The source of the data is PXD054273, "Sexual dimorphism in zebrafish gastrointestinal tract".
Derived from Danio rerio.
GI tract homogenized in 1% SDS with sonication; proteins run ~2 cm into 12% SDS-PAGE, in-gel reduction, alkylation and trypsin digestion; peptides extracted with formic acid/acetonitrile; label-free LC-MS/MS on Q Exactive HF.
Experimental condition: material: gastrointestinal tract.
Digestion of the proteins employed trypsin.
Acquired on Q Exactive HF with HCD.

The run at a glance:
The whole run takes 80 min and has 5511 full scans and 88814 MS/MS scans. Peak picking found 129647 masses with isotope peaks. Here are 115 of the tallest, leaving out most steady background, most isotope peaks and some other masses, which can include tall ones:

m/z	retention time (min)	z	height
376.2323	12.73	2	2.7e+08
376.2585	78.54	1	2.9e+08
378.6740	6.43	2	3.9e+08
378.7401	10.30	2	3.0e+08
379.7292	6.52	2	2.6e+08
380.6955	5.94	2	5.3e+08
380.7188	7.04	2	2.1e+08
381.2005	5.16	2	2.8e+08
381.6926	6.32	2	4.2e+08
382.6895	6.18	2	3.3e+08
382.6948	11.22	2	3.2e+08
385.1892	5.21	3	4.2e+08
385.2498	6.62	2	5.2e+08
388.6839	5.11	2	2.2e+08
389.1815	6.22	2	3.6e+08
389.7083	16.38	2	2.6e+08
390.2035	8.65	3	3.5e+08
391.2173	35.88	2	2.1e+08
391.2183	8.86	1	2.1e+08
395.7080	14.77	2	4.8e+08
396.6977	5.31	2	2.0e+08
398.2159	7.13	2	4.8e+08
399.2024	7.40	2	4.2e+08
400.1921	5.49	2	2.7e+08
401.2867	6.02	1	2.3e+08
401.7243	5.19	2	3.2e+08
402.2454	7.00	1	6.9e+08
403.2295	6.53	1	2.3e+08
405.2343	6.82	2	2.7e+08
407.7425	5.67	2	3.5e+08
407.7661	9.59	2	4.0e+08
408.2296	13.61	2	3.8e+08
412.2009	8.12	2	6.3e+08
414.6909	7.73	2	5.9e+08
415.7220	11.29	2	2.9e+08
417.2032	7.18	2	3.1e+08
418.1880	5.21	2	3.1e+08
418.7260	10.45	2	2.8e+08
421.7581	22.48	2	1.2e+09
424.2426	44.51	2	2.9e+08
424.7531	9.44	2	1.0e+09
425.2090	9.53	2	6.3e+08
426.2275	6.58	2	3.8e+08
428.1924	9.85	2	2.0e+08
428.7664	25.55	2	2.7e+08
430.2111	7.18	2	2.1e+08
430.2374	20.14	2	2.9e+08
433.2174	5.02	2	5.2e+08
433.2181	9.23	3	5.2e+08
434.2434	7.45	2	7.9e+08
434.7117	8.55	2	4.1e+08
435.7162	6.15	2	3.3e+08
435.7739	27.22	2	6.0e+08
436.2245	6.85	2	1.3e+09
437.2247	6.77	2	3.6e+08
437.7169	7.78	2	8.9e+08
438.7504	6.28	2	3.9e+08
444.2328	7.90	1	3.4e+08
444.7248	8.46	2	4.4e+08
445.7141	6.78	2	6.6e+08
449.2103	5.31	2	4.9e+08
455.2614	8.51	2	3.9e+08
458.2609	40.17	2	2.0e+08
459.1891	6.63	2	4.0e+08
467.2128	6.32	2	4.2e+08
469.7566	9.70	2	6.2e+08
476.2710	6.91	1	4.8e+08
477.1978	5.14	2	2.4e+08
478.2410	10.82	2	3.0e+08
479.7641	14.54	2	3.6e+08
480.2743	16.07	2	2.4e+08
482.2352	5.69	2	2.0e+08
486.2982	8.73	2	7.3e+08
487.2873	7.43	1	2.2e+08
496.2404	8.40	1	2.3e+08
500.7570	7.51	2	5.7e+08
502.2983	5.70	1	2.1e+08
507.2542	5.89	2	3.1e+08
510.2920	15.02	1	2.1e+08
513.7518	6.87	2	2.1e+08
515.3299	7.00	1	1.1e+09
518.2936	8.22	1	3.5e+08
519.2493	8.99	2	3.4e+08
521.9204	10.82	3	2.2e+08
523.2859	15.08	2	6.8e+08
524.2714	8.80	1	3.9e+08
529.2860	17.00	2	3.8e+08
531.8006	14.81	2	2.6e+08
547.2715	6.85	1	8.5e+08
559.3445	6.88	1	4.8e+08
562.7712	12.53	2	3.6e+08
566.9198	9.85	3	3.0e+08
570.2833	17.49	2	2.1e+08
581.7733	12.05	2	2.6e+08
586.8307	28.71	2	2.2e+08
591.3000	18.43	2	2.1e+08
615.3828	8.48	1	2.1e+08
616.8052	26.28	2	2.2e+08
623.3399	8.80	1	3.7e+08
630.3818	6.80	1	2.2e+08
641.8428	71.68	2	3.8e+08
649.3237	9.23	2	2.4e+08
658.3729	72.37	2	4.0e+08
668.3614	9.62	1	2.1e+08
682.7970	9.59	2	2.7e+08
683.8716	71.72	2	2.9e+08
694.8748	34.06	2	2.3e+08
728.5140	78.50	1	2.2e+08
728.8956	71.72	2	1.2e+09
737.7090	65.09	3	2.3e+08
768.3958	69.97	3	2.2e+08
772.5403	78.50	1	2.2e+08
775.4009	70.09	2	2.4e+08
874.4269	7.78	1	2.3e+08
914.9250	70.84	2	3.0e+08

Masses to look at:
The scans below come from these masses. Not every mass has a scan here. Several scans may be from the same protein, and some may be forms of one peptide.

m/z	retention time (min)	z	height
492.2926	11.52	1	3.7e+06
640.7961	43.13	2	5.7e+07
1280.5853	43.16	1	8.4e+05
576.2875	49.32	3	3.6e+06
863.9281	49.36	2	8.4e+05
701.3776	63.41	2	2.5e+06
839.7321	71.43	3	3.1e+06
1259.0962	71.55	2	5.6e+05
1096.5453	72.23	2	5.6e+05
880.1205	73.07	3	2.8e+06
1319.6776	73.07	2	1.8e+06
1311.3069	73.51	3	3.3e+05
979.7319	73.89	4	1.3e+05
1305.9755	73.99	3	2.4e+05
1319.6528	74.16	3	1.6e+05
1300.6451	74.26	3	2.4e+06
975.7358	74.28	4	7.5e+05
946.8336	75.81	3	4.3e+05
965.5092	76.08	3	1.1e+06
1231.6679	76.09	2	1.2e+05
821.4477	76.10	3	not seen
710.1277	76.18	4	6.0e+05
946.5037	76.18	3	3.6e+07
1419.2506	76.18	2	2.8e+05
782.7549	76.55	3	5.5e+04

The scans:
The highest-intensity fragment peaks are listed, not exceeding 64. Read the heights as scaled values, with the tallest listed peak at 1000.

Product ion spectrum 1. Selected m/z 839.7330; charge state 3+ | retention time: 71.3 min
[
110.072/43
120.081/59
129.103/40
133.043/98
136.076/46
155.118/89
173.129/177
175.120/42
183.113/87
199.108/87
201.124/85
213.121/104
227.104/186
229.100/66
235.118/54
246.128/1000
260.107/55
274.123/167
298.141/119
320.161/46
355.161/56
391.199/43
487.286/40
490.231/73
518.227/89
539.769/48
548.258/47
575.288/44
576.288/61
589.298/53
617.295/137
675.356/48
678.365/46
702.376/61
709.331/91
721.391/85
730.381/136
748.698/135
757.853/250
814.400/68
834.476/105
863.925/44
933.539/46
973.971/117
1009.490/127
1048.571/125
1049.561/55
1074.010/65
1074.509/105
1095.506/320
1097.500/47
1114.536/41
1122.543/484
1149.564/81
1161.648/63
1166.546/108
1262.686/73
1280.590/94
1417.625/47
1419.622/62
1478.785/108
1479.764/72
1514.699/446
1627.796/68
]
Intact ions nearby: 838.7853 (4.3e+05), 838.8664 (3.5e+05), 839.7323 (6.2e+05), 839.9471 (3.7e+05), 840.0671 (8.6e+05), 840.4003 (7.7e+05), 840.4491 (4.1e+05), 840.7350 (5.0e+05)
Candidate peptides:
* C[Carbamidomethyl]LPEAGYVLPHNAPC[Carbamidomethyl]YVTGWGR (prob. 99%)
Source protein: pancreatic elastase II (ela2l, Q7SZ51)
Matched peaks: 110.072 is immonium H, 133.043 is a1, 136.076 is immonium Y, 173.129 is internal-VT-CO, 175.120 is y1, 183.113 is internal-VT-H2O, 199.108 is internal-PE-CO, 201.124 is internal-VT, 227.104 is internal-PE, 235.118 is internal-PH, 246.128 is a2, 274.123 is b2, 298.141 is internal-PEA, 320.161 is internal-GYV, 355.161 is internal-PEAG, 391.199 is internal-AGYV, 518.227 is internal-PEAGY, 548.258 is y9^2, 576.288 is y5, 617.295 is internal-PEAGYV, 675.356 is y6, 709.331 is y12^2, 748.698 is y20^3, 757.853 is y13^2, 814.400 is y14^2, 863.925 is y15^2, 973.971 is y17^2, 1009.490 is y18^2, 1074.010 is y19^2, 1074.509 is y19^2 13C, 1095.506 is y9, 1122.543 is y20^2, 1166.546 is y10, 1280.590 is y11, 1417.625 is y12, 1514.699 is y13, 1627.796 is y14

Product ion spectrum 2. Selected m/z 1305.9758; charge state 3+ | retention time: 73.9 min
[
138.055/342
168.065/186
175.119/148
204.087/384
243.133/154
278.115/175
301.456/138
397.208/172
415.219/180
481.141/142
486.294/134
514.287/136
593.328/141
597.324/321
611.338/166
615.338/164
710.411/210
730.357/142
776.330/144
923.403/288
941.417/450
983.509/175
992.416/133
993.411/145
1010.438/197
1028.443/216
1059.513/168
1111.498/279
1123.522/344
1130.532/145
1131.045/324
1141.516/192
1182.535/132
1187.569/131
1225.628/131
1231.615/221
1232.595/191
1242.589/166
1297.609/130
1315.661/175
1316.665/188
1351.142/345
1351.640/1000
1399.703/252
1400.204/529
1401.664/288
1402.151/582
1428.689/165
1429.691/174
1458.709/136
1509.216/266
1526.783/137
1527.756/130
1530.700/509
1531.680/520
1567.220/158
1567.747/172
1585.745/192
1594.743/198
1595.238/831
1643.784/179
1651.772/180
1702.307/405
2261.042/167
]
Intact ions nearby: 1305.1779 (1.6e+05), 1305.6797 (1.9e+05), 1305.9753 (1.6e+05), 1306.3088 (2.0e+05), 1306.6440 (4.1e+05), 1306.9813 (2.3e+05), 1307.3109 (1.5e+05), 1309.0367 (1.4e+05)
Candidate peptides:
* LETAVTIGDTITPAC[Carbamidomethyl]LPEAGYVLPHNAPC[Carbamidomethyl]YVTGW[Oxidation]GR (prob. 25%)
* LETAVTIGDTITPAC[Carbamidomethyl]LPEAGYVLPHNAP[Oxidation]C[Carbamidomethyl]YVTGWGR (prob. 10%)
The fragments leave the site open.
Source protein: pancreatic elastase II (ela2l, Q7SZ51), if the peptide is right
Matched peaks for the leading candidate: 175.119 is y1, 243.133 is b2, 397.208 is b4-H2O, 415.219 is b4, 486.294 is a5, 514.287 is b5, 597.324 is b6-H2O, 615.338 is b6, 710.411 is b7-H2O, 983.509 is b10-H2O, 1111.498 is y9, 1130.532 is y20^2, 1182.535 is y10, 1351.142 is y24^2, 1351.640 is y24^2 13C, 1401.664 is y25^2, 1530.700 is y13, 1585.745 is y29-H2O^2, 1594.743 is y29^2, 1643.784 is y14

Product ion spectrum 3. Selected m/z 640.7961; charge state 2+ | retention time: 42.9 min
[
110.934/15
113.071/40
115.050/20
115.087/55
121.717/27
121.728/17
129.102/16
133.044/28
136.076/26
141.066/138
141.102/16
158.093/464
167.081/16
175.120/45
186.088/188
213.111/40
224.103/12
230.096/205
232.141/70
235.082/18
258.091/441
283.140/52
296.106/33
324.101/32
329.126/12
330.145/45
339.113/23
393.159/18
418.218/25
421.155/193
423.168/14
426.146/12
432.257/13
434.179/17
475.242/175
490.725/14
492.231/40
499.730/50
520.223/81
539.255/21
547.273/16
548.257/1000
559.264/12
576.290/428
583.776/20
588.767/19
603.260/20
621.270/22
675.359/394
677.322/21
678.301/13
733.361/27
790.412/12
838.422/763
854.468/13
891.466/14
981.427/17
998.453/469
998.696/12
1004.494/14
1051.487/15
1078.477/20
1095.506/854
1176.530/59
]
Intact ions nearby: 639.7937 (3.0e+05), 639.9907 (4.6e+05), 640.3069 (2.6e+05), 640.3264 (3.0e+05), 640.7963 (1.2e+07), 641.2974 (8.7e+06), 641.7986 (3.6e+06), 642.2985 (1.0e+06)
Compared with scan 1, this peptide measures about 1236.60 Da lighter. Shared peaks include that scan's y1, y5, y6, y9 and y9^2.
Candidate peptides:
* NAPC[Carbamidomethyl]YVTGWGR (prob. 99%)
Source protein: pancreatic elastase II (ela2l, Q7SZ51)
Matched peaks: 133.044 is immonium C(cam), 136.076 is immonium Y, 158.093 is a2, 175.120 is y1, 186.088 is b2, 230.096 is internal-PC[Carbamidomethyl]-CO, 232.141 is y2, 258.091 is internal-PC[Carbamidomethyl], 283.140 is b3, 296.106 is internal-C[Carbamidomethyl]Y-CO, 324.101 is internal-C[Carbamidomethyl]Y, 329.126 is internal-APC[Carbamidomethyl], 418.218 is y3, 421.155 is internal-PC[Carbamidomethyl]Y, 423.168 is internal-C[Carbamidomethyl]YV, 426.146 is b4-NH3, 475.242 is y4, 490.725 is y8-H2O^2, 499.730 is y8^2, 520.223 is internal-PC[Carbamidomethyl]YV, 539.255 is y9-H2O^2, 548.257 is y9^2, 559.264 is y5-NH3, 576.290 is y5, 583.776 is y10^2, 621.270 is internal-PC[Carbamidomethyl]YVT, 675.359 is y6, 838.422 is y7, 981.427 is y8-NH3, 998.453 is y8, 1078.477 is y9-NH3, 1095.506 is y9

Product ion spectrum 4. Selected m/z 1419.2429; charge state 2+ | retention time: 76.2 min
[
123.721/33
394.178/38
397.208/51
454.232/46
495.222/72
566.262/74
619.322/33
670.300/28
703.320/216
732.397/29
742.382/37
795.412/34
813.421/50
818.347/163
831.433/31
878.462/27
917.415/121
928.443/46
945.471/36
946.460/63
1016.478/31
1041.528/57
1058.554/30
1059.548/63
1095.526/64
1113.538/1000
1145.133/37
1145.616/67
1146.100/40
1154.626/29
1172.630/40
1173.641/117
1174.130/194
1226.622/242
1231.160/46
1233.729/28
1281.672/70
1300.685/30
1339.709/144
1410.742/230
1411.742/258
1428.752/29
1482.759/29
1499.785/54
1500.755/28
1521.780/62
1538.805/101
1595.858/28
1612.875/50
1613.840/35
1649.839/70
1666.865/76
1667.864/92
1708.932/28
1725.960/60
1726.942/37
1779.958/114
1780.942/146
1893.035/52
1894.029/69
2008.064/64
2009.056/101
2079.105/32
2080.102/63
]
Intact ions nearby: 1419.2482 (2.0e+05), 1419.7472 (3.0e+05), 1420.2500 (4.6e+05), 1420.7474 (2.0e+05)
Candidate peptides:
* LYTNGPLADILQQALLPVVDHATC[Carbamidomethyl]SK (prob. 99%)
Source protein: pancreatic elastase II (ela2l, Q7SZ51)
Matched peaks: 394.178 is y3, 397.208 is internal-PLAD, 495.222 is y4, 566.262 is y5, 619.322 is internal-PVVDHA, 703.320 is y6, 742.382 is b7-NH3, 813.421 is b8-NH3, 818.347 is y7, 917.415 is y8, 928.443 is b9-NH3, 945.471 is b9, 1016.478 is y9, 1041.528 is b10-NH3, 1058.554 is b10, 1095.526 is y10-H2O, 1113.538 is y10, 1145.133 is y21^2, 1154.626 is b11-NH3, 1173.641 is y22^2, 1226.622 is y11, 1281.672 is b12-H2O, 1339.709 is y12, 1410.742 is y13, 1411.742 is y13 13C, 1521.780 is y14-NH3, 1538.805 is y14, 1649.839 is y15-NH3, 1666.865 is y15, 1667.864 is y15 13C, 1779.958 is y16, 1893.035 is y17, 1894.029 is y17 13C, 2008.064 is y18, 2009.056 is y18 13C, 2079.105 is y19, 2080.102 is y19 13C

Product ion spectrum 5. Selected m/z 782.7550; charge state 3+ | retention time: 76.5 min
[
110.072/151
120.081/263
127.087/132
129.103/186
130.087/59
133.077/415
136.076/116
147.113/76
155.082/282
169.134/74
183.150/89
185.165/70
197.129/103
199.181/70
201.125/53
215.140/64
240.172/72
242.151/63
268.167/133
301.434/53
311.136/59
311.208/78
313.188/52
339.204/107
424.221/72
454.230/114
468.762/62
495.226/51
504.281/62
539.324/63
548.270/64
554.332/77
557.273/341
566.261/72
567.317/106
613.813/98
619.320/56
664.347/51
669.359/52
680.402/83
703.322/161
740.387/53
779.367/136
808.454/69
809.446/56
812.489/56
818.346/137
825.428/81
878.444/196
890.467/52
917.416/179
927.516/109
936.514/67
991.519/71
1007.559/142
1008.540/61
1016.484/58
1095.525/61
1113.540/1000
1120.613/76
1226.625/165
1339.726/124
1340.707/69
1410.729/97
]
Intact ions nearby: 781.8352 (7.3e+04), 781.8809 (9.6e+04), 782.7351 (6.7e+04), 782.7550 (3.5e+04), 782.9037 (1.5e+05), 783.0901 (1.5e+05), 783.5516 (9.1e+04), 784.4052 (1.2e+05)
Relative to scan 4, this peptide measures about 491.23 Da lighter. Recurring here: that scan's y6, y7, y8, y9, y10, y11, y12 and y13. Shifted by that mass: scan 4's b10 to 567.317 (b6 here).
Candidate peptides:
* GPLADILQQALLPVVDHATC[Carbamidomethyl]SK (prob. 98%)
Source protein: pancreatic elastase II (ela2l, Q7SZ51)
Matched peaks: 110.072 is immonium H, 127.087 is a2, 129.103 is y1-H2O, 130.087 is y1-NH3, 147.113 is y1, 155.082 is b2, 169.134 is internal-PV-CO, 197.129 is internal-PV, 240.172 is a3, 242.151 is internal-LQ, 268.167 is b3, 311.208 is a4, 313.188 is internal-QAL, 339.204 is b4, 454.230 is b5, 495.226 is y4, 539.324 is a6, 548.270 is y10-H2O^2, 557.273 is y10^2, 566.261 is y5, 567.317 is b6, 613.813 is y11^2, 619.320 is internal-PVVDHA, 680.402 is b7, 703.322 is y6, 808.454 is b8, 818.346 is y7, 825.428 is y15-NH3^2, 890.467 is y16^2, 917.416 is y8, 936.514 is b9, 1007.559 is b10, 1016.484 is y9, 1095.525 is y10-H2O, 1113.540 is y10, 1226.625 is y11, 1339.726 is y12, 1410.729 is y13

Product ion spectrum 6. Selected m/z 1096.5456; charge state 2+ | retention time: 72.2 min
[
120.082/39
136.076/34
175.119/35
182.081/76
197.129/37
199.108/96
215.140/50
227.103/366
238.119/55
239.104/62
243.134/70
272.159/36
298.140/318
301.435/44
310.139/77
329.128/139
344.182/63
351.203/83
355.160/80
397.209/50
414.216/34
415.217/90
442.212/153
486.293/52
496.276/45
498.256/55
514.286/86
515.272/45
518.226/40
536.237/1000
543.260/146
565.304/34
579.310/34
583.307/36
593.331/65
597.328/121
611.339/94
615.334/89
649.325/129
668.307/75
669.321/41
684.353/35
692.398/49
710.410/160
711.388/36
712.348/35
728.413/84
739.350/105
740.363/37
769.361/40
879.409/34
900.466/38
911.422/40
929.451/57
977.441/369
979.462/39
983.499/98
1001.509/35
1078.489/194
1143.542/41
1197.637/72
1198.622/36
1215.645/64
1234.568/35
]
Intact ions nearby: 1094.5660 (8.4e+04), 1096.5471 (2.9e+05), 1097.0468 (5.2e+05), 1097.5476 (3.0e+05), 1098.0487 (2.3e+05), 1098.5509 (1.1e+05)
Candidate peptides:
* LETAVTIGDTITPAC[Carbamidomethyl]LPEAGY (prob. 99%)
Source protein: pancreatic elastase II (ela2l, Q7SZ51)
Matched peaks: 136.076 is immonium Y, 182.081 is y1, 199.108 is internal-TP, 215.140 is a2, 227.103 is internal-PE, 239.104 is y2, 243.134 is b2, 272.159 is internal-TAV, 298.140 is internal-PEA, 310.139 is y3, 329.128 is internal-PAC[Carbamidomethyl], 344.182 is b3, 355.160 is internal-PEAG, 397.209 is b4-H2O, 415.217 is b4, 442.212 is internal-PAC[Carbamidomethyl]L, 486.293 is a5, 496.276 is b5-H2O, 514.286 is b5, 518.226 is y5-H2O, 536.237 is y5, 597.328 is b6-H2O, 615.334 is b6, 649.325 is y6, 668.307 is internal-PAC[Carbamidomethyl]LPE, 710.410 is b7-H2O, 728.413 is b7, 900.466 is b9, 977.441 is y9, 983.499 is b10-H2O, 1001.509 is b10, 1078.489 is y10, 1197.637 is b12-H2O, 1215.645 is b12

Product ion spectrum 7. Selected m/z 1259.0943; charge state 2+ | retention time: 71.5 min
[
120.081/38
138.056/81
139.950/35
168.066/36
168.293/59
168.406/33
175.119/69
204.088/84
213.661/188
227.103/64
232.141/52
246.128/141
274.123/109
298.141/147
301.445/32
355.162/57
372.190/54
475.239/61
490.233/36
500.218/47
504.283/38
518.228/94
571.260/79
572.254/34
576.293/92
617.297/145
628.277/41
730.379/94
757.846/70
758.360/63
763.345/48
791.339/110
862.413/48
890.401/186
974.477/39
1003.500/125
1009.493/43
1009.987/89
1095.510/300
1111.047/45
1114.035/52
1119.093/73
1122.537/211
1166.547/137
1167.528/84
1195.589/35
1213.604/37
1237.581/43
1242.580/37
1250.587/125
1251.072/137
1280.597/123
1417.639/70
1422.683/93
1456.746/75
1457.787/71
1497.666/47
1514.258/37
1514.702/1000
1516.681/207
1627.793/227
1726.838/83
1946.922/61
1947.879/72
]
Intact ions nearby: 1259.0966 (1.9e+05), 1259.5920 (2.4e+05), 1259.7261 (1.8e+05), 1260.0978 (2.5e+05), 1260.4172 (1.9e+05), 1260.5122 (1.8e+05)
Same neutral mass as scan 1, at another charge and at about the same time. Recurring here: scan 1's y10, y11, y12, y13, y13^2, y14, y18^2 and y20^2.
Candidate peptides:
* C[Carbamidomethyl]LPEAGYVLPHNAPC[Carbamidomethyl]YVTGWGR (prob. 99%)
Source protein: pancreatic elastase II (ela2l, Q7SZ51)
Matched peaks: 175.119 is y1, 227.103 is internal-PE, 232.141 is y2, 246.128 is a2, 274.123 is b2, 298.141 is internal-PEA, 355.162 is internal-PEAG, 475.239 is y4, 500.218 is b4, 518.228 is internal-PEAGY, 571.260 is b5, 576.293 is y5, 617.297 is internal-PEAGYV, 628.277 is b6, 757.846 is y13^2, 763.345 is a7, 791.339 is b7, 862.413 is a8, 890.401 is b8, 1003.500 is b9, 1009.493 is y18^2, 1009.987 is y18^2 13C, 1095.510 is y9, 1114.035 is y20-NH3^2, 1122.537 is y20^2, 1166.547 is y10, 1237.581 is b11, 1250.587 is precursor-NH3^2, 1280.597 is y11, 1417.639 is y12, 1422.683 is b13, 1497.666 is y13-NH3, 1514.702 is y13, 1627.793 is y14, 1726.838 is y15, 1946.922 is y17

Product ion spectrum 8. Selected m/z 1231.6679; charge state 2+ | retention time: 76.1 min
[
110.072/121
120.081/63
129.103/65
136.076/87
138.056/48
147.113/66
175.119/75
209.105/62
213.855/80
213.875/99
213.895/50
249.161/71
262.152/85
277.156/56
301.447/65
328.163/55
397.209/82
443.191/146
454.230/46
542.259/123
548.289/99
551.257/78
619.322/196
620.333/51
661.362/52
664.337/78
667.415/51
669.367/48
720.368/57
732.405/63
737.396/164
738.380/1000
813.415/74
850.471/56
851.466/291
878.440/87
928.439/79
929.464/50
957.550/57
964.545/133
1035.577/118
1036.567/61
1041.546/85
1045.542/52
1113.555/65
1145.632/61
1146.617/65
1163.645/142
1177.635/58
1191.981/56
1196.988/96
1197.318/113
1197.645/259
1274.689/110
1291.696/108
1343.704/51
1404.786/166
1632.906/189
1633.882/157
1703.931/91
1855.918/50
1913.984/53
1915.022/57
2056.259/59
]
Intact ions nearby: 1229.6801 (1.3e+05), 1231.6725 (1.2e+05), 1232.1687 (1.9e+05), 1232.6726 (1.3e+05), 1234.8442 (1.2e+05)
Relative to scan 4, the neutral mass is about 375.15 Da lighter. Shifted by that mass: scan 4's y6 to 328.163 (y3 here), y7 to 443.191 (y4 here), y8 to 542.259 (y5 here), y10 to 738.380 (y7 here), y11 to 851.466 (y8 here).
Candidate peptides:
* LYTNGPLADILQQALLPVVDHAT (prob. 99%)
Source protein: pancreatic elastase II (ela2l, Q7SZ51)
Matched peaks: 110.072 is immonium H, 136.076 is immonium Y, 209.105 is internal-HA, 249.161 is a2, 277.156 is b2, 328.163 is y3, 397.209 is internal-PLAD, 443.191 is y4, 542.259 is y5, 619.322 is internal-PVVDHA, 720.368 is y7-H2O, 738.380 is y7, 813.415 is b8-NH3, 851.466 is y8, 928.439 is b9-NH3, 957.550 is y18^2, 964.545 is y9, 1035.577 is y10, 1145.632 is y11-H2O, 1146.617 is y11-NH3, 1163.645 is y11, 1274.689 is y12-NH3, 1291.696 is y12, 1404.786 is y13, 1632.906 is y15, 1703.931 is y16

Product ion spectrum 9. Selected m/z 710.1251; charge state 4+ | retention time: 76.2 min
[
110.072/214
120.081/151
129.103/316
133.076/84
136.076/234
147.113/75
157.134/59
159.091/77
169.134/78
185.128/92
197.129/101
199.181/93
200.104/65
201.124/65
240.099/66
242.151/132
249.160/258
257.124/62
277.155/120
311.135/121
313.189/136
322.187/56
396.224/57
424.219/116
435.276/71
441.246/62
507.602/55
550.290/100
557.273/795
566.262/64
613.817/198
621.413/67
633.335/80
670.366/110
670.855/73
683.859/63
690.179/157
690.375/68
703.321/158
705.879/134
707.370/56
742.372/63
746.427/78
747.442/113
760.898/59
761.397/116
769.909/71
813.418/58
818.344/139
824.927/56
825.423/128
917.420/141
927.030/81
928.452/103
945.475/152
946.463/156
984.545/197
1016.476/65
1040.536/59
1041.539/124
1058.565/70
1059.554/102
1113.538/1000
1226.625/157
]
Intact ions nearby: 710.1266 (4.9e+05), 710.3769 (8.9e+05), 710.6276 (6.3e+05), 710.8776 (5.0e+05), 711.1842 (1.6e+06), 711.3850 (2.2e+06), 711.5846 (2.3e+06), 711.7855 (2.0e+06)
The same neutral mass as scan 4, at another charge and at about the same time. Shared peaks include scan 4's b10, y5, y6, y7, y8, y9, y10 and y11.
Candidate peptides:
* LYTNGPLADILQQALLPVVDHATC[Carbamidomethyl]SK (prob. 99%)
Source protein: pancreatic elastase II (ela2l, Q7SZ51)
Matched peaks: 110.072 is immonium H, 129.103 is y1-H2O, 136.076 is immonium Y, 147.113 is y1, 157.134 is internal-LA-CO, 169.134 is internal-PV-CO, 185.128 is internal-LA, 197.129 is internal-PV, 200.104 is internal-QA, 242.151 is internal-LQ, 249.160 is a2, 257.124 is internal-QQ, 277.155 is b2, 313.189 is internal-QAL, 441.246 is internal-LQQA, 557.273 is y10^2, 566.262 is y5, 613.817 is y11^2, 670.366 is y12^2, 703.321 is y6, 705.879 is y13^2, 742.372 is b7-NH3, 760.898 is y14-H2O^2, 761.397 is y14-NH3^2, 769.909 is y14^2, 813.418 is b8-NH3, 818.344 is y7, 824.927 is y15-H2O^2, 825.423 is y15-NH3^2, 917.420 is y8, 928.452 is b9-NH3, 945.475 is b9, 1016.476 is y9, 1040.536 is b10-H2O, 1041.539 is b10-NH3, 1058.565 is b10, 1113.538 is y10, 1226.625 is y11

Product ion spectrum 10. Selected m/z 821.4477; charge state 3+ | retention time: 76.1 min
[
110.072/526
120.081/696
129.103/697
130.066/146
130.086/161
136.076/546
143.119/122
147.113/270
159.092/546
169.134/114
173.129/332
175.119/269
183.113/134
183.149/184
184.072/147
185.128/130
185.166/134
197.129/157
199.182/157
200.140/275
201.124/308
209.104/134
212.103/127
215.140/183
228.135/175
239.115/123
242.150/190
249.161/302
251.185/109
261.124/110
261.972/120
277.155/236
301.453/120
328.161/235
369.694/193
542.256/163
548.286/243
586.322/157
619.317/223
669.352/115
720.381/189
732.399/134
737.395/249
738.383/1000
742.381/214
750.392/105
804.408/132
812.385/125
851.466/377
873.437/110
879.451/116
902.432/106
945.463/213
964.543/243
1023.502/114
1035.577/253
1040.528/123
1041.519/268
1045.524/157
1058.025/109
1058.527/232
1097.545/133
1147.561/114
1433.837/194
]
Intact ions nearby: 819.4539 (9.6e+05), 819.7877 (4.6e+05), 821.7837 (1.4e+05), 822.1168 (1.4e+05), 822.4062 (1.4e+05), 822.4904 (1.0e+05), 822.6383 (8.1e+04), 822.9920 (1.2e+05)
Same neutral mass as scan 8, at another charge and at about the same time. Recurring here: scan 8's b2, y3, y5, y7, y8, y9 and y10.
Candidate peptides:
* LYTNGPLADILQQALLPVVDHAT (prob. 90%)
Source protein: pancreatic elastase II (ela2l, Q7SZ51)
Matched peaks: 110.072 is immonium H, 136.076 is immonium Y, 249.161 is a2, 277.155 is b2, 328.161 is y3, 369.694 is y7^2, 542.256 is y5, 548.286 is internal-PVVDH, 619.317 is internal-PVVDHA, 720.381 is y7-H2O, 738.383 is y7, 742.381 is b7-NH3, 851.466 is y8, 945.463 is b9, 964.543 is y9, 1035.577 is y10, 1040.528 is b10-H2O, 1041.519 is b10-NH3

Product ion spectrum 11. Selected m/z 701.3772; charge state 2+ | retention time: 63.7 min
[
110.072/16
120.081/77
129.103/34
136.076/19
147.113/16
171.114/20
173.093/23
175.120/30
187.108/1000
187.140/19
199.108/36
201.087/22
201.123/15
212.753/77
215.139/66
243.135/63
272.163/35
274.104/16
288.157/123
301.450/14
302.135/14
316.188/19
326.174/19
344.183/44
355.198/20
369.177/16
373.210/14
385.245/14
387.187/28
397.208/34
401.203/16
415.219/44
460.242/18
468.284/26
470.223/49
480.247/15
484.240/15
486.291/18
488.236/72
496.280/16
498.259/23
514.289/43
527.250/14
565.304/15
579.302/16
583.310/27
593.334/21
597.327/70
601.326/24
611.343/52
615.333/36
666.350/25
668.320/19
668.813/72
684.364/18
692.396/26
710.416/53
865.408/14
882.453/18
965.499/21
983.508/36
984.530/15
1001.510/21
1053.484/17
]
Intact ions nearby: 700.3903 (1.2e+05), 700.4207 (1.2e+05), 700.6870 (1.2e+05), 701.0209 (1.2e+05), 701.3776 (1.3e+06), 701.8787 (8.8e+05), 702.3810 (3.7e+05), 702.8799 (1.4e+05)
Relative to scan 6, this peptide measures about 790.34 Da lighter. The peaks in common include scan 6's b2, b3, b4, b5, b6 and b10. Moved by the same mass: that scan's y9 to 187.108 (y2 here), y10 to 288.157 (y3 here).
Candidate peptides:
* LETAVTIGDTITPA (prob. 99%)
Source protein: pancreatic elastase II (ela2l, Q7SZ51)
Matched peaks: 171.114 is internal-AV, 173.093 is internal-TA, 187.108 is y2, 199.108 is internal-TP, 201.123 is internal-VT, 215.139 is a2, 243.135 is b2, 272.163 is internal-TAV, 274.104 is internal-GDT, 288.157 is y3, 302.135 is internal-ETA, 316.188 is a3, 326.174 is b3-H2O, 344.183 is b3, 373.210 is internal-TAVT, 385.245 is internal-AVTI, 387.187 is internal-TIGD, 397.208 is b4-H2O, 401.203 is internal-ETAV, 415.219 is b4, 486.291 is a5, 496.280 is b5-H2O, 514.289 is b5, 597.327 is b6-H2O, 615.333 is b6, 710.416 is b7-H2O, 882.453 is b9-H2O, 983.508 is b10-H2O, 1001.510 is b10

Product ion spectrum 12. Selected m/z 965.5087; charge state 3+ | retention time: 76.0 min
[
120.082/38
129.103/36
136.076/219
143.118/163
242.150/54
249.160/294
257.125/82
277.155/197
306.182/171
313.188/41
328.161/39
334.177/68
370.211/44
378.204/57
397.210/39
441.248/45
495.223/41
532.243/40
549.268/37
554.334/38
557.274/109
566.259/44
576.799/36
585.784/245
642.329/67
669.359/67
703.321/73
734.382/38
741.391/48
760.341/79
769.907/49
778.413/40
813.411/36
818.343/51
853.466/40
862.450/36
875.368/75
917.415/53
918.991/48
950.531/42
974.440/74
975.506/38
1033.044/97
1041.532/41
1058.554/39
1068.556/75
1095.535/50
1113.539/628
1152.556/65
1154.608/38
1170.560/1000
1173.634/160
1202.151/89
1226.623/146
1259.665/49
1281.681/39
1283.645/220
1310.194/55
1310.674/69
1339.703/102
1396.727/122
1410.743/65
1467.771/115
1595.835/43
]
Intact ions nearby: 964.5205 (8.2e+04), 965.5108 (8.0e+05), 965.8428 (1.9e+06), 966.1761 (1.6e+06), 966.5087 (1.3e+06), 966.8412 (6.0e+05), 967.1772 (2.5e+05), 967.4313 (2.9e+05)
Candidate peptides:
* LYTNGPLADILQQALLPVVDH[Carbamidomethyl]ATC[Carbamidomethyl]SK (prob. 45%)
* LYTNGPLADILQQALLPVVD[Carbamidomethyl]HATC[Carbamidomethyl]SK (prob. 25%)
The fragments leave the site open.
Source protein: pancreatic elastase II (ela2l, Q7SZ51), if the peptide is right
Matched peaks for the leading candidate: 129.103 is y1-H2O, 136.076 is immonium Y, 242.150 is internal-LQ, 249.160 is a2, 257.125 is internal-QQ, 277.155 is b2, 313.188 is internal-QAL, 328.161 is internal-QQA, 370.211 is internal-LQQ, 378.204 is b3, 397.210 is internal-PLAD, 441.248 is internal-LQQA, 495.223 is y4, 532.243 is b5-NH3, 549.268 is b5, 566.259 is y5, 585.784 is y10^2, 642.329 is y11^2, 734.382 is y13^2, 741.391 is b7-H2O, 760.341 is y6, 813.411 is b8-NH3, 862.450 is y15^2, 875.368 is y7, 918.991 is y16^2, 974.440 is y8, 1033.044 is y18^2, 1041.532 is b10-NH3, 1058.554 is b10, 1068.556 is y19^2, 1152.556 is y10-H2O, 1154.608 is b11-NH3, 1170.560 is y10, 1173.634 is y21^2, 1202.151 is y22^2, 1281.681 is b12-H2O, 1283.645 is y11, 1396.727 is y12, 1410.743 is b13-NH3, 1467.771 is y13, 1595.835 is y14

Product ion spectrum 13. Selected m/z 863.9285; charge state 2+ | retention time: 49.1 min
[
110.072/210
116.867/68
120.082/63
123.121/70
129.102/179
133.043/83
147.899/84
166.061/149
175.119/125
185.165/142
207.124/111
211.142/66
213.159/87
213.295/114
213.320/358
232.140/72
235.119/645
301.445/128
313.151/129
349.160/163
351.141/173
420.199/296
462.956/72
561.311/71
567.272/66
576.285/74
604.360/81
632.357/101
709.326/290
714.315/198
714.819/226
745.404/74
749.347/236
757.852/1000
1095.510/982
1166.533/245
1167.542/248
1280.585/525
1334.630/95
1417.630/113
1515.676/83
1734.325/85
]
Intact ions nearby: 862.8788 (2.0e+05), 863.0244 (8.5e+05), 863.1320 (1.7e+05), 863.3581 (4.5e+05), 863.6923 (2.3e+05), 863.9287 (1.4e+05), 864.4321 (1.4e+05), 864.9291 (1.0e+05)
Relative to scan 3, the neutral mass is about 446.26 Da heavier. The peaks in common include scan 3's y1, y2, y5 and y9. Shifted by that mass: that scan's b2 to 632.357 (b6 here).
Candidate peptides:
* VLPHNAPC[Carbamidomethyl]YVTGWGR (prob. 99%)
Source protein: pancreatic elastase II (ela2l, Q7SZ51)
Matched peaks: 110.072 is immonium H, 133.043 is immonium C(cam), 175.119 is y1, 185.165 is a2, 207.124 is internal-PH-CO, 211.142 is internal-LP, 213.159 is b2, 232.140 is y2, 235.119 is internal-PH, 349.160 is internal-PHN, 420.199 is internal-PHNA, 561.311 is b5, 567.272 is b10-H2O^2, 576.285 is y5, 604.360 is a6, 632.357 is b6, 709.326 is y12^2, 749.347 is y13-NH3^2, 757.852 is y13^2, 1095.510 is y9, 1166.533 is y10, 1167.542 is y10 13C, 1280.585 is y11, 1417.630 is y12

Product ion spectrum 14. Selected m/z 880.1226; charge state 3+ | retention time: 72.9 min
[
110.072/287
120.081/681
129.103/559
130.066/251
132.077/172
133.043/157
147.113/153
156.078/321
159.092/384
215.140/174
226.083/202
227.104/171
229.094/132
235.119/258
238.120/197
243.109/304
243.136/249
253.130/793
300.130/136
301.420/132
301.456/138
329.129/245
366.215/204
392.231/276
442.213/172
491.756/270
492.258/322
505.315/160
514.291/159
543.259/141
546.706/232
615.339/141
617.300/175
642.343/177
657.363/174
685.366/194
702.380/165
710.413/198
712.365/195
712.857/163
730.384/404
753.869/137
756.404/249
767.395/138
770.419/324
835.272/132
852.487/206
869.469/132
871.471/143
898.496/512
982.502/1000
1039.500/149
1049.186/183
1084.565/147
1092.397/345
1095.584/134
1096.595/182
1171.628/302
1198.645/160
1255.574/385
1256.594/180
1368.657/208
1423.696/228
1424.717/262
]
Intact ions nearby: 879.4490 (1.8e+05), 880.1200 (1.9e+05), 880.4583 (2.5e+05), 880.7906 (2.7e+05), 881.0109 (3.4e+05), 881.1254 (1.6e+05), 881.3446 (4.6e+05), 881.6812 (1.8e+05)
Against scan 6, the neutral mass is about 446.27 Da heavier. Recurring here: that scan's b2, b5 and b6. Shifted by that mass: scan 6's y2 to 685.366 (y6 here), y3 to 756.404 (y7 here), y5 to 982.502 (y9 here), y6 to 1095.584 (y10 here), y9 to 1423.696 (y13 here).
Candidate peptides:
* LETAVTIGDTITPAC[Carbamidomethyl]LPEAGYVLPH (prob. 90%)
Source protein: pancreatic elastase II (ela2l, Q7SZ51)
Matched peaks: 110.072 is immonium H, 133.043 is immonium C(cam), 156.078 is y1, 215.140 is a2, 235.119 is y2-H2O, 243.136 is b2, 253.130 is y2, 329.129 is internal-PAC[Carbamidomethyl], 366.215 is y3, 442.213 is internal-PAC[Carbamidomethyl]L, 491.756 is y9^2, 492.258 is y9^2 13C, 514.291 is b5, 615.339 is b6, 685.366 is y6, 710.413 is b7-H2O, 712.365 is y13^2, 753.869 is y14-H2O^2, 756.404 is y7, 982.502 is y9, 1095.584 is y10, 1096.595 is b11-H2O, 1423.696 is y13

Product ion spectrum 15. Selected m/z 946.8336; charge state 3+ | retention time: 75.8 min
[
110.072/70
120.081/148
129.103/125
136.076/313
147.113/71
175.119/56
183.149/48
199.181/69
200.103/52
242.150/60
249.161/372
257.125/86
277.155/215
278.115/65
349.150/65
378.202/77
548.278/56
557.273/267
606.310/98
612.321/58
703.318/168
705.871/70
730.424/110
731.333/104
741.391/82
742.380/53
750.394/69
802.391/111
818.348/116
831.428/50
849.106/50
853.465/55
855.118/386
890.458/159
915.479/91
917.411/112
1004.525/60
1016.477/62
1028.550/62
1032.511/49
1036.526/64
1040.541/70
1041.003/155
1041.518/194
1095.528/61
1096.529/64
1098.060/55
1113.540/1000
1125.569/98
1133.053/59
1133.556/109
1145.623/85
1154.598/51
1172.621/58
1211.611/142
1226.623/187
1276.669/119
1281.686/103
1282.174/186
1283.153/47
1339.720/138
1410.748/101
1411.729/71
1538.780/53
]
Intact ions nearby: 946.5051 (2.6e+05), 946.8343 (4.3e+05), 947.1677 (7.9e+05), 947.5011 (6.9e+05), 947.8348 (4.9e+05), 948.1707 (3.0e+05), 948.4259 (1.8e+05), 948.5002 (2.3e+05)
Candidate peptides:
* LYTN[Deamidated]GPLADILQQALLPVVDHATC[Carbamidomethyl]SK (prob. 45%)
* LYTNGPLADILQQALLPVVDHATC[Carbamidomethyl]SK selected as M+1 (prob. 10%)
Either deamidation, or the instrument picked a heavier isotope.
Source protein: pancreatic elastase II (ela2l, Q7SZ51), if the peptide is right
Matched peaks for the leading candidate: 110.072 is immonium H, 129.103 is y1-H2O, 136.076 is immonium Y, 147.113 is y1, 200.103 is internal-QA, 242.150 is internal-LQ, 249.161 is a2, 257.125 is internal-QQ, 277.155 is b2, 378.202 is b3, 557.273 is y10^2, 703.318 is y6, 705.871 is y13^2, 742.380 is b7-H2O, 818.348 is y7, 831.428 is b8, 917.411 is y8, 1004.525 is y18^2, 1016.477 is y9, 1041.518 is b10-H2O, 1095.528 is y10-H2O, 1096.529 is y10-NH3, 1113.540 is y10, 1154.598 is b11-H2O, 1172.621 is b11, 1226.623 is y11, 1281.686 is y24^2, 1339.720 is y12, 1410.748 is y13, 1411.729 is b13-NH3, 1538.780 is y14

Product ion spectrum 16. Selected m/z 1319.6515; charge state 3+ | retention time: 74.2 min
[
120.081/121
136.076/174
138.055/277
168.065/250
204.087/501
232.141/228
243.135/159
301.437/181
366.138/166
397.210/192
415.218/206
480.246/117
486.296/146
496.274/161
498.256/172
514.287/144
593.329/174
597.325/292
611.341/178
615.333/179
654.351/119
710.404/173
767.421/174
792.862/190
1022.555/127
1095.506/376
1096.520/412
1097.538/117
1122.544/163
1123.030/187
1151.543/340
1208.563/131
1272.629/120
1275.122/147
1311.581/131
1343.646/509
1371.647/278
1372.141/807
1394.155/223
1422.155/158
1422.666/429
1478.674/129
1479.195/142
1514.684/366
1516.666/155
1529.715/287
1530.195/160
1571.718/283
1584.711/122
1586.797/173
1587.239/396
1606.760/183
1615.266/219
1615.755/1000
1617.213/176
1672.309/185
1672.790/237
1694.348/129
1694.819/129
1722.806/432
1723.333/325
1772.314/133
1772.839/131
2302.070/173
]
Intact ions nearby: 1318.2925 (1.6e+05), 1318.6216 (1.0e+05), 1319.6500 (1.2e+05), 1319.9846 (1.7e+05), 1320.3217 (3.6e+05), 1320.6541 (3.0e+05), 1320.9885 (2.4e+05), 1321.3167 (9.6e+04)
Candidate peptides: no confident match

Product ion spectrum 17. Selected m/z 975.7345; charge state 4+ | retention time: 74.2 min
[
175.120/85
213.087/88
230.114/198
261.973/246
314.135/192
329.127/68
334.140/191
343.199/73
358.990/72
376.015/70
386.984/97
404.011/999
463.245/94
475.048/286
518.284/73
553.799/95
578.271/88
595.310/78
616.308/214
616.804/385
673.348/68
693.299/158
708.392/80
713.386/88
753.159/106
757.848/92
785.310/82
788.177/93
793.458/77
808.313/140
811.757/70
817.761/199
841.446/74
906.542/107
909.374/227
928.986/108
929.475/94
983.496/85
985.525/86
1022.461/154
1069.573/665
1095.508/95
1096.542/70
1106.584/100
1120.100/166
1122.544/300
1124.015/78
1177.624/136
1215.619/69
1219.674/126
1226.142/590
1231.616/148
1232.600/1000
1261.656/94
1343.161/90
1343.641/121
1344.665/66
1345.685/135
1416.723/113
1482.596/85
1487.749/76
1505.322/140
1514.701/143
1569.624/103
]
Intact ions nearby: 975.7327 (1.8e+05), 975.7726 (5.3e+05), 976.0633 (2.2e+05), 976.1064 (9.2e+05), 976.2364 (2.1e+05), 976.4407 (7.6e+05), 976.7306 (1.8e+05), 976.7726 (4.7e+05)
Compared with scan 14, this peptide measures about 1261.56 Da heavier. Shifted by that mass, divided by the ion's charge: that scan's y2 to 1514.701 (y13 here), y9^2 to 1122.544 (y20^2 here), y13^2 to 1343.161 (y24^2 here).
Candidate peptides:
* LETAVTIGDTITPAC[Carbamidomethyl]LPEAGYVLPHNAPC[Carbamidomethyl]YVTGWGR (prob. 60%)
Source protein: pancreatic elastase II (ela2l, Q7SZ51), if the peptide is right
Matched peaks: 175.120 is y1, 757.848 is y13^2, 983.496 is b10-H2O, 1095.508 is y9, 1122.544 is y20^2, 1343.161 is y24^2, 1514.701 is y13

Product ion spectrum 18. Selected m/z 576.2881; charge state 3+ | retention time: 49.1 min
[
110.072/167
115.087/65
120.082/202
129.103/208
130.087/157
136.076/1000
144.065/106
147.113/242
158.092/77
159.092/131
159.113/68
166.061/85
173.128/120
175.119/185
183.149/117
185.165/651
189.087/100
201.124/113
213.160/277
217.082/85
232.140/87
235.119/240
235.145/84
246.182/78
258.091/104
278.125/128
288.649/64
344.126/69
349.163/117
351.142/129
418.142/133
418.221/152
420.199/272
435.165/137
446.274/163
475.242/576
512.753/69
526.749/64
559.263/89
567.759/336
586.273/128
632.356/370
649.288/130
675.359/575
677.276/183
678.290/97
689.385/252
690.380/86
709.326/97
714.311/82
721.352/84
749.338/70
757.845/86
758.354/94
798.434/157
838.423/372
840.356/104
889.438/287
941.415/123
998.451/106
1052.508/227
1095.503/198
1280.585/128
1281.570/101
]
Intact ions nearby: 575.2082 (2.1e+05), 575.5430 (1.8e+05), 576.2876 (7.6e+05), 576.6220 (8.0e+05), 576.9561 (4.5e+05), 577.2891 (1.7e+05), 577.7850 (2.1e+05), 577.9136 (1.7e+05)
The same neutral mass as scan 13, at another charge and at about the same time. Recurring here: that scan's b2, b6, y1, y2, y9, y11, y12^2 and y13^2.
Candidate peptides:
* VLPHNAPC[Carbamidomethyl]YVTGWGR (prob. 99%)
Source protein: pancreatic elastase II (ela2l, Q7SZ51)
Matched peaks: 110.072 is immonium H, 136.076 is immonium Y, 158.092 is y1-NH3, 159.092 is immonium W, 173.128 is internal-VT-CO, 175.119 is y1, 185.165 is a2, 201.124 is internal-VT, 213.160 is b2, 232.140 is y2, 235.119 is internal-PH, 258.091 is internal-PC[Carbamidomethyl], 288.649 is y5^2, 349.163 is internal-PHN, 418.221 is y3, 420.199 is internal-PHNA, 475.242 is y4, 526.749 is b9^2, 559.263 is y5-NH3, 632.356 is b6, 675.359 is y6, 678.290 is internal-PC[Carbamidomethyl]YVTG, 709.326 is y12^2, 749.338 is y13-NH3^2, 757.845 is y13^2, 838.423 is y7, 889.438 is b8, 998.451 is y8, 1052.508 is b9, 1095.503 is y9, 1280.585 is y11

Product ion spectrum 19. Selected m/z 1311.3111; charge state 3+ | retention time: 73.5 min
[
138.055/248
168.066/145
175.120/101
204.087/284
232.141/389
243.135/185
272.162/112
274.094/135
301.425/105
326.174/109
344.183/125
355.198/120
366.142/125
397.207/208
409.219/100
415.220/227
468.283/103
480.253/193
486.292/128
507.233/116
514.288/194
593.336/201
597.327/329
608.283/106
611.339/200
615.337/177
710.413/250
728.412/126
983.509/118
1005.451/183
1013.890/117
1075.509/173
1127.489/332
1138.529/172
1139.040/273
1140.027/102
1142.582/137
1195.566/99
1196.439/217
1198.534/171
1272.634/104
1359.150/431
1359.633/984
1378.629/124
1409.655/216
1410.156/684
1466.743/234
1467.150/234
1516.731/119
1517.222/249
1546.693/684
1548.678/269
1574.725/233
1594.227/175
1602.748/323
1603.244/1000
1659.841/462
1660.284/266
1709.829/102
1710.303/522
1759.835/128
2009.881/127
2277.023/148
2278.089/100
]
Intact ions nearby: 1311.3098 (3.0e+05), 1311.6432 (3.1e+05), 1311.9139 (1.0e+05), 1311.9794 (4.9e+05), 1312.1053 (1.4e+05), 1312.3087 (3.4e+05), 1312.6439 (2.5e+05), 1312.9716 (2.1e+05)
Candidate peptides:
* LETAVTIGDTITPAC[Carbamidomethyl]LPEAGYVLPHNAPC[Carbamidomethyl]YVTGW[Dioxidation]GR (prob. 40%)
Source protein: pancreatic elastase II (ela2l, Q7SZ51), if the peptide is right
Matched peaks: 175.120 is y1, 232.141 is y2, 243.135 is b2, 272.162 is internal-TAV, 326.174 is b3-H2O, 344.183 is b3, 397.207 is b4-H2O, 415.220 is b4, 486.292 is a5, 507.233 is y4, 514.288 is b5, 597.327 is b6-H2O, 608.283 is y5, 615.337 is b6, 710.413 is b7-H2O, 728.412 is b7, 983.509 is b10-H2O, 1127.489 is y9, 1138.529 is y20^2, 1139.040 is y20^2 13C, 1198.534 is y10, 1359.150 is y24^2, 1409.655 is y25^2, 1410.156 is y25^2 13C, 1516.731 is y27^2, 1517.222 is y27^2 13C, 1546.693 is y13, 1594.227 is y29-NH3^2, 1602.748 is y29^2, 1603.244 is y29^2 13C, 1709.829 is y31^2

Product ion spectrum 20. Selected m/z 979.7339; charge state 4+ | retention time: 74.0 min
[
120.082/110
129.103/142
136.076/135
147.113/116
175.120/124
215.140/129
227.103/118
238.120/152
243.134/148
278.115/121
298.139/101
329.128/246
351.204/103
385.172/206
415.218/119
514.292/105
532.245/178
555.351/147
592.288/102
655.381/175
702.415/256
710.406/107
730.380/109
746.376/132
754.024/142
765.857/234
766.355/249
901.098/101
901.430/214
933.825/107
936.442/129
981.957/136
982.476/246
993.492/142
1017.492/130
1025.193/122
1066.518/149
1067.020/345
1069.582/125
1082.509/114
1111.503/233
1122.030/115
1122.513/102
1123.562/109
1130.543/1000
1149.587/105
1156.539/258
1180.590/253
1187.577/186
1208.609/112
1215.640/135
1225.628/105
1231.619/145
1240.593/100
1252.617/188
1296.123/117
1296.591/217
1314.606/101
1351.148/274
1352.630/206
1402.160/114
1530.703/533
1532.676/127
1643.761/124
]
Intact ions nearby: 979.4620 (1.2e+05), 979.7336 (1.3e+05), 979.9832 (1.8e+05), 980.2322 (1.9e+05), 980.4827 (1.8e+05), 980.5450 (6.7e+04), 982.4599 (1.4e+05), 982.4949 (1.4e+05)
Candidate peptides:
* LETAVTIGDTITPAC[Carbamidomethyl]LPEAGYVLPHNAPC[Carbamidomethyl]YVTGW[Oxidation]GR (prob. 40%)
Source protein: pancreatic elastase II (ela2l, Q7SZ51), if the peptide is right
Matched peaks: 136.076 is immonium Y, 175.120 is y1, 215.140 is a2, 243.134 is b2, 298.139 is internal-PEA, 329.128 is internal-PAC[Carbamidomethyl], 415.218 is b4, 514.292 is b5, 592.288 is y5, 710.406 is b7-H2O, 754.024 is y20^3, 765.857 is y13^2, 766.355 is y13^2 13C, 901.098 is y24^3, 901.430 is y24^3 13C, 981.957 is y17^2, 1017.492 is y18^2, 1111.503 is y9, 1122.030 is y20-NH3^2, 1130.543 is y20^2, 1215.640 is b12, 1296.591 is y11, 1351.148 is y24^2, 1530.703 is y13, 1643.761 is y14

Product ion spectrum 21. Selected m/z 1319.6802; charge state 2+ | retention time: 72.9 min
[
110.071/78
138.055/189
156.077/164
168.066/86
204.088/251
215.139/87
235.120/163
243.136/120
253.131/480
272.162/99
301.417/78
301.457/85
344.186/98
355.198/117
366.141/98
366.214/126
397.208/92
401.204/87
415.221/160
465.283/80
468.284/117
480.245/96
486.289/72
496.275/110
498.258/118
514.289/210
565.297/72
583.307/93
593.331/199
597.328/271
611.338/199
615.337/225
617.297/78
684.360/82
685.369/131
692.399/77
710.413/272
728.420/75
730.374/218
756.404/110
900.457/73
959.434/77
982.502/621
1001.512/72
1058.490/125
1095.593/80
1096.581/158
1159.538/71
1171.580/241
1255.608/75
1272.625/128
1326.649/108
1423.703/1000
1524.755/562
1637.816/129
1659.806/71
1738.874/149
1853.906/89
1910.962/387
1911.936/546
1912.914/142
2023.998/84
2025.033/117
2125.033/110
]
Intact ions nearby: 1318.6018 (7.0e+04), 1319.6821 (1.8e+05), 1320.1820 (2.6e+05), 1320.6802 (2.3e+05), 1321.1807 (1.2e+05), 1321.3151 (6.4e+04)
Same neutral mass as scan 14, at another charge and at about the same time. The peaks in common include that scan's y1, y2, y3, y6, y7, y9, y10 and y13.
Candidate peptides:
* LETAVTIGDTITPAC[Carbamidomethyl]LPEAGYVLPH (prob. 99%)
Source protein: pancreatic elastase II (ela2l, Q7SZ51)
Matched peaks: 110.071 is immonium H, 156.077 is y1, 215.139 is a2, 235.120 is y2-H2O, 243.136 is b2, 253.131 is y2, 272.162 is internal-TAV, 344.186 is b3, 366.214 is y3, 397.208 is b4-H2O, 401.204 is internal-ETAV, 415.221 is b4, 465.283 is y4, 496.275 is b5-H2O, 514.289 is b5, 597.328 is b6-H2O, 615.337 is b6, 617.297 is internal-PEAGYV, 685.369 is y6, 710.413 is b7-H2O, 728.420 is b7, 756.404 is y7, 900.457 is b9, 982.502 is y9, 1001.512 is b10, 1095.593 is y10, 1096.581 is b11-H2O, 1255.608 is y11, 1326.649 is y12, 1423.703 is y13, 1524.755 is y14, 1637.816 is y15, 1738.874 is y16, 1853.906 is y17, 1910.962 is y18, 2023.998 is y19, 2125.033 is y20

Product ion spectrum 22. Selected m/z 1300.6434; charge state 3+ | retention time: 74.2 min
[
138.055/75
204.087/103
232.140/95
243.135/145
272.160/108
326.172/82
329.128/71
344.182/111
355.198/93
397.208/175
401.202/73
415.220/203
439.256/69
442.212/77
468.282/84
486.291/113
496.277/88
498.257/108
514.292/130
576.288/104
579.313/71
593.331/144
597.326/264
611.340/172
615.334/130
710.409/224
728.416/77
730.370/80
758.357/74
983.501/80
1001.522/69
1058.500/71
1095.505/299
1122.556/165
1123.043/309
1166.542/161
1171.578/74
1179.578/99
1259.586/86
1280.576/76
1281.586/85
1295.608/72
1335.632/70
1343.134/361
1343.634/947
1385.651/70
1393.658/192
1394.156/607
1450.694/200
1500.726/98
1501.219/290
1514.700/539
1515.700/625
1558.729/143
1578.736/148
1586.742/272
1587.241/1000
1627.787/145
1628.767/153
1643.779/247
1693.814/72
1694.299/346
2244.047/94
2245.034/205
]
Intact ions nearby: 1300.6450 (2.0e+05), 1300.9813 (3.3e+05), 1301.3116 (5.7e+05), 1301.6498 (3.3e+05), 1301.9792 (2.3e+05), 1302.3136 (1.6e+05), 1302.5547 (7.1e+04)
Compared with scan 14, this peptide measures about 1261.56 Da heavier. The peaks in common include that scan's b2, b5 and b6. Moved by the same mass, divided by the ion's charge: scan 14's y2 to 1514.700 (y13 here), y3 to 1627.787 (y14 here), y9 to 2244.047 (y20 here), y9^2 to 1122.556 (y20^2 here), y13^2 to 1343.134 (y24^2 here).
Candidate peptides:
* LETAVTIGDTITPAC[Carbamidomethyl]LPEAGYVLPHNAPC[Carbamidomethyl]YVTGWGR (prob. 99%)
Source protein: pancreatic elastase II (ela2l, Q7SZ51)
Matched peaks: 232.140 is y2, 243.135 is b2, 272.160 is internal-TAV, 326.172 is b3-H2O, 329.128 is internal-PAC[Carbamidomethyl], 344.182 is b3, 397.208 is b4-H2O, 401.202 is internal-ETAV, 415.220 is b4, 442.212 is internal-PAC[Carbamidomethyl]L, 486.291 is a5, 496.277 is b5-H2O, 514.292 is b5, 576.288 is y5, 597.326 is b6-H2O, 615.334 is b6, 710.409 is b7-H2O, 728.416 is b7, 983.501 is b10-H2O, 1001.522 is b10, 1095.505 is y9, 1122.556 is y20^2, 1166.542 is y10, 1280.576 is y11, 1281.586 is y11 13C, 1343.134 is y24^2, 1343.634 is y24^2 13C, 1393.658 is y25^2, 1394.156 is y25^2 13C, 1500.726 is y27^2, 1501.219 is y27^2 13C, 1514.700 is y13, 1515.700 is y13 13C, 1586.742 is y29^2, 1587.241 is y29^2 13C, 1627.787 is y14, 1693.814 is y31^2, 2244.047 is y20, 2245.034 is y20 13C

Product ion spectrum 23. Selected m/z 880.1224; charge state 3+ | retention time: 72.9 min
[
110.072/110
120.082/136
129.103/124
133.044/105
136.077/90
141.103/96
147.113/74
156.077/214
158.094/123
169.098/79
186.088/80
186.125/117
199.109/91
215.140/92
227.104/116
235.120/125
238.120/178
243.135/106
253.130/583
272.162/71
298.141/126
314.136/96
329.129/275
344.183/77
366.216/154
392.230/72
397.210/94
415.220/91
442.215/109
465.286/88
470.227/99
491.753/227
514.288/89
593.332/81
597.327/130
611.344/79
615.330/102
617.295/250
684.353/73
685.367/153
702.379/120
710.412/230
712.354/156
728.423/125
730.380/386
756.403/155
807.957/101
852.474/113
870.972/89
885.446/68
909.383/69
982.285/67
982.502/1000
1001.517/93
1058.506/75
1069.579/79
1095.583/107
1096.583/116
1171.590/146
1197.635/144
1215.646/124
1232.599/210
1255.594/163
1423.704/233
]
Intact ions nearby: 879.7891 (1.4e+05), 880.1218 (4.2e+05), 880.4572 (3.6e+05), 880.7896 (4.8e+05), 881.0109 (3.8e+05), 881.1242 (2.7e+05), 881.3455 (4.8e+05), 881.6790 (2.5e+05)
Same neutral mass as scan 21, at another charge and at about the same time. The peaks in common include that scan's y2, y3, y4, y6, y7, y9, y10 and y13.
Candidate peptides:
* LETAVTIGDTITPAC[Carbamidomethyl]LPEAGYVLPH (prob. 99%)
Source protein: pancreatic elastase II (ela2l, Q7SZ51)
Matched peaks: 110.072 is immonium H, 133.044 is immonium C(cam), 136.077 is immonium Y, 141.103 is internal-PA-CO, 156.077 is y1, 169.098 is internal-PA, 199.109 is internal-TP, 215.140 is a2, 227.104 is internal-PE, 235.120 is y2-H2O, 243.135 is b2, 253.130 is y2, 272.162 is internal-TAV, 298.141 is internal-PEA, 329.129 is internal-PAC[Carbamidomethyl], 344.183 is b3, 366.216 is y3, 397.210 is b4-H2O, 415.220 is b4, 442.215 is internal-PAC[Carbamidomethyl]L, 465.286 is y4, 491.753 is y9^2, 514.288 is b5, 597.327 is b6-H2O, 615.330 is b6, 617.295 is internal-PEAGYV, 685.367 is y6, 710.412 is b7-H2O, 712.354 is y13^2, 728.423 is b7, 756.403 is y7, 885.446 is y8, 982.502 is y9, 1001.517 is b10, 1095.583 is y10, 1096.583 is b11-H2O, 1197.635 is b12-H2O, 1215.646 is b12, 1423.704 is y13

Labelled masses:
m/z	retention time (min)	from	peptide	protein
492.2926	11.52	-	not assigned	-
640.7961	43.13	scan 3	NAPC[Carbamidomethyl]YVTGWGR	ela2l
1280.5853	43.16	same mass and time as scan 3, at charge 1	NAPC[Carbamidomethyl]YVTGWGR	ela2l
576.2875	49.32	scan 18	VLPHNAPC[Carbamidomethyl]YVTGWGR	ela2l
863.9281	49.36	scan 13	VLPHNAPC[Carbamidomethyl]YVTGWGR	ela2l
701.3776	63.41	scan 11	LETAVTIGDTITPA	ela2l
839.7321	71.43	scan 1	C[Carbamidomethyl]LPEAGYVLPHNAPC[Carbamidomethyl]YVTGWGR	ela2l
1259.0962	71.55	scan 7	C[Carbamidomethyl]LPEAGYVLPHNAPC[Carbamidomethyl]YVTGWGR	ela2l
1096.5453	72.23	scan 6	LETAVTIGDTITPAC[Carbamidomethyl]LPEAGY	ela2l
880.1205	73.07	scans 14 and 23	LETAVTIGDTITPAC[Carbamidomethyl]LPEAGYVLPH	ela2l
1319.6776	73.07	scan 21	LETAVTIGDTITPAC[Carbamidomethyl]LPEAGYVLPH	ela2l
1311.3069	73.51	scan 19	LETAVTIGDTITPAC[Carbamidomethyl]LPEAGYVLPHNAPC[Carbamidomethyl]YVTGW[Dioxidation]GR (only a guess)	ela2l, if the peptide is right
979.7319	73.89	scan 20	LETAVTIGDTITPAC[Carbamidomethyl]LPEAGYVLPHNAPC[Carbamidomethyl]YVTGW[Oxidation]GR (only a guess)	ela2l, if the peptide is right
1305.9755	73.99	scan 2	LETAVTIGDTITPAC[Carbamidomethyl]LPEAGYVLPHNAPC[Carbamidomethyl]YVTGW[Oxidation]GR (only a guess)	ela2l, if the peptide is right
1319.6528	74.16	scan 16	not assigned	-
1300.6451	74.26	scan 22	LETAVTIGDTITPAC[Carbamidomethyl]LPEAGYVLPHNAPC[Carbamidomethyl]YVTGWGR	ela2l
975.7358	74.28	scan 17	LETAVTIGDTITPAC[Carbamidomethyl]LPEAGYVLPHNAPC[Carbamidomethyl]YVTGWGR (uncertain)	ela2l, if the peptide is right
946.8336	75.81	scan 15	LYTN[Deamidated]GPLADILQQALLPVVDHATC[Carbamidomethyl]SK (only a guess)	ela2l, if the peptide is right
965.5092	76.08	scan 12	LYTNGPLADILQQALLPVVDH[Carbamidomethyl]ATC[Carbamidomethyl]SK (only a guess)	ela2l, if the peptide is right
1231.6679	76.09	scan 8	LYTNGPLADILQQALLPVVDHAT	ela2l
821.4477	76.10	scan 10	LYTNGPLADILQQALLPVVDHAT	ela2l
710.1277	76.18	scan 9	LYTNGPLADILQQALLPVVDHATC[Carbamidomethyl]SK	ela2l
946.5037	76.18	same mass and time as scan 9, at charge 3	LYTNGPLADILQQALLPVVDHATC[Carbamidomethyl]SK	ela2l
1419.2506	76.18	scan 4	LYTNGPLADILQQALLPVVDHATC[Carbamidomethyl]SK	ela2l
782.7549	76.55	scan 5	GPLADILQQALLPVVDHATC[Carbamidomethyl]SK	ela2l

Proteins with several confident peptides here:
- Scans 1, 3, 4, 5, 6, 7, 8, 9, 10, 11, 13, 14, 18, 21, 22 and 23: 10 peptides of pancreatic elastase II (ela2l, Q7SZ51). These scans cover residues 125-186 of its 267 residues. Scans 2, 12, 15, 17, 19 and 20 may belong here too.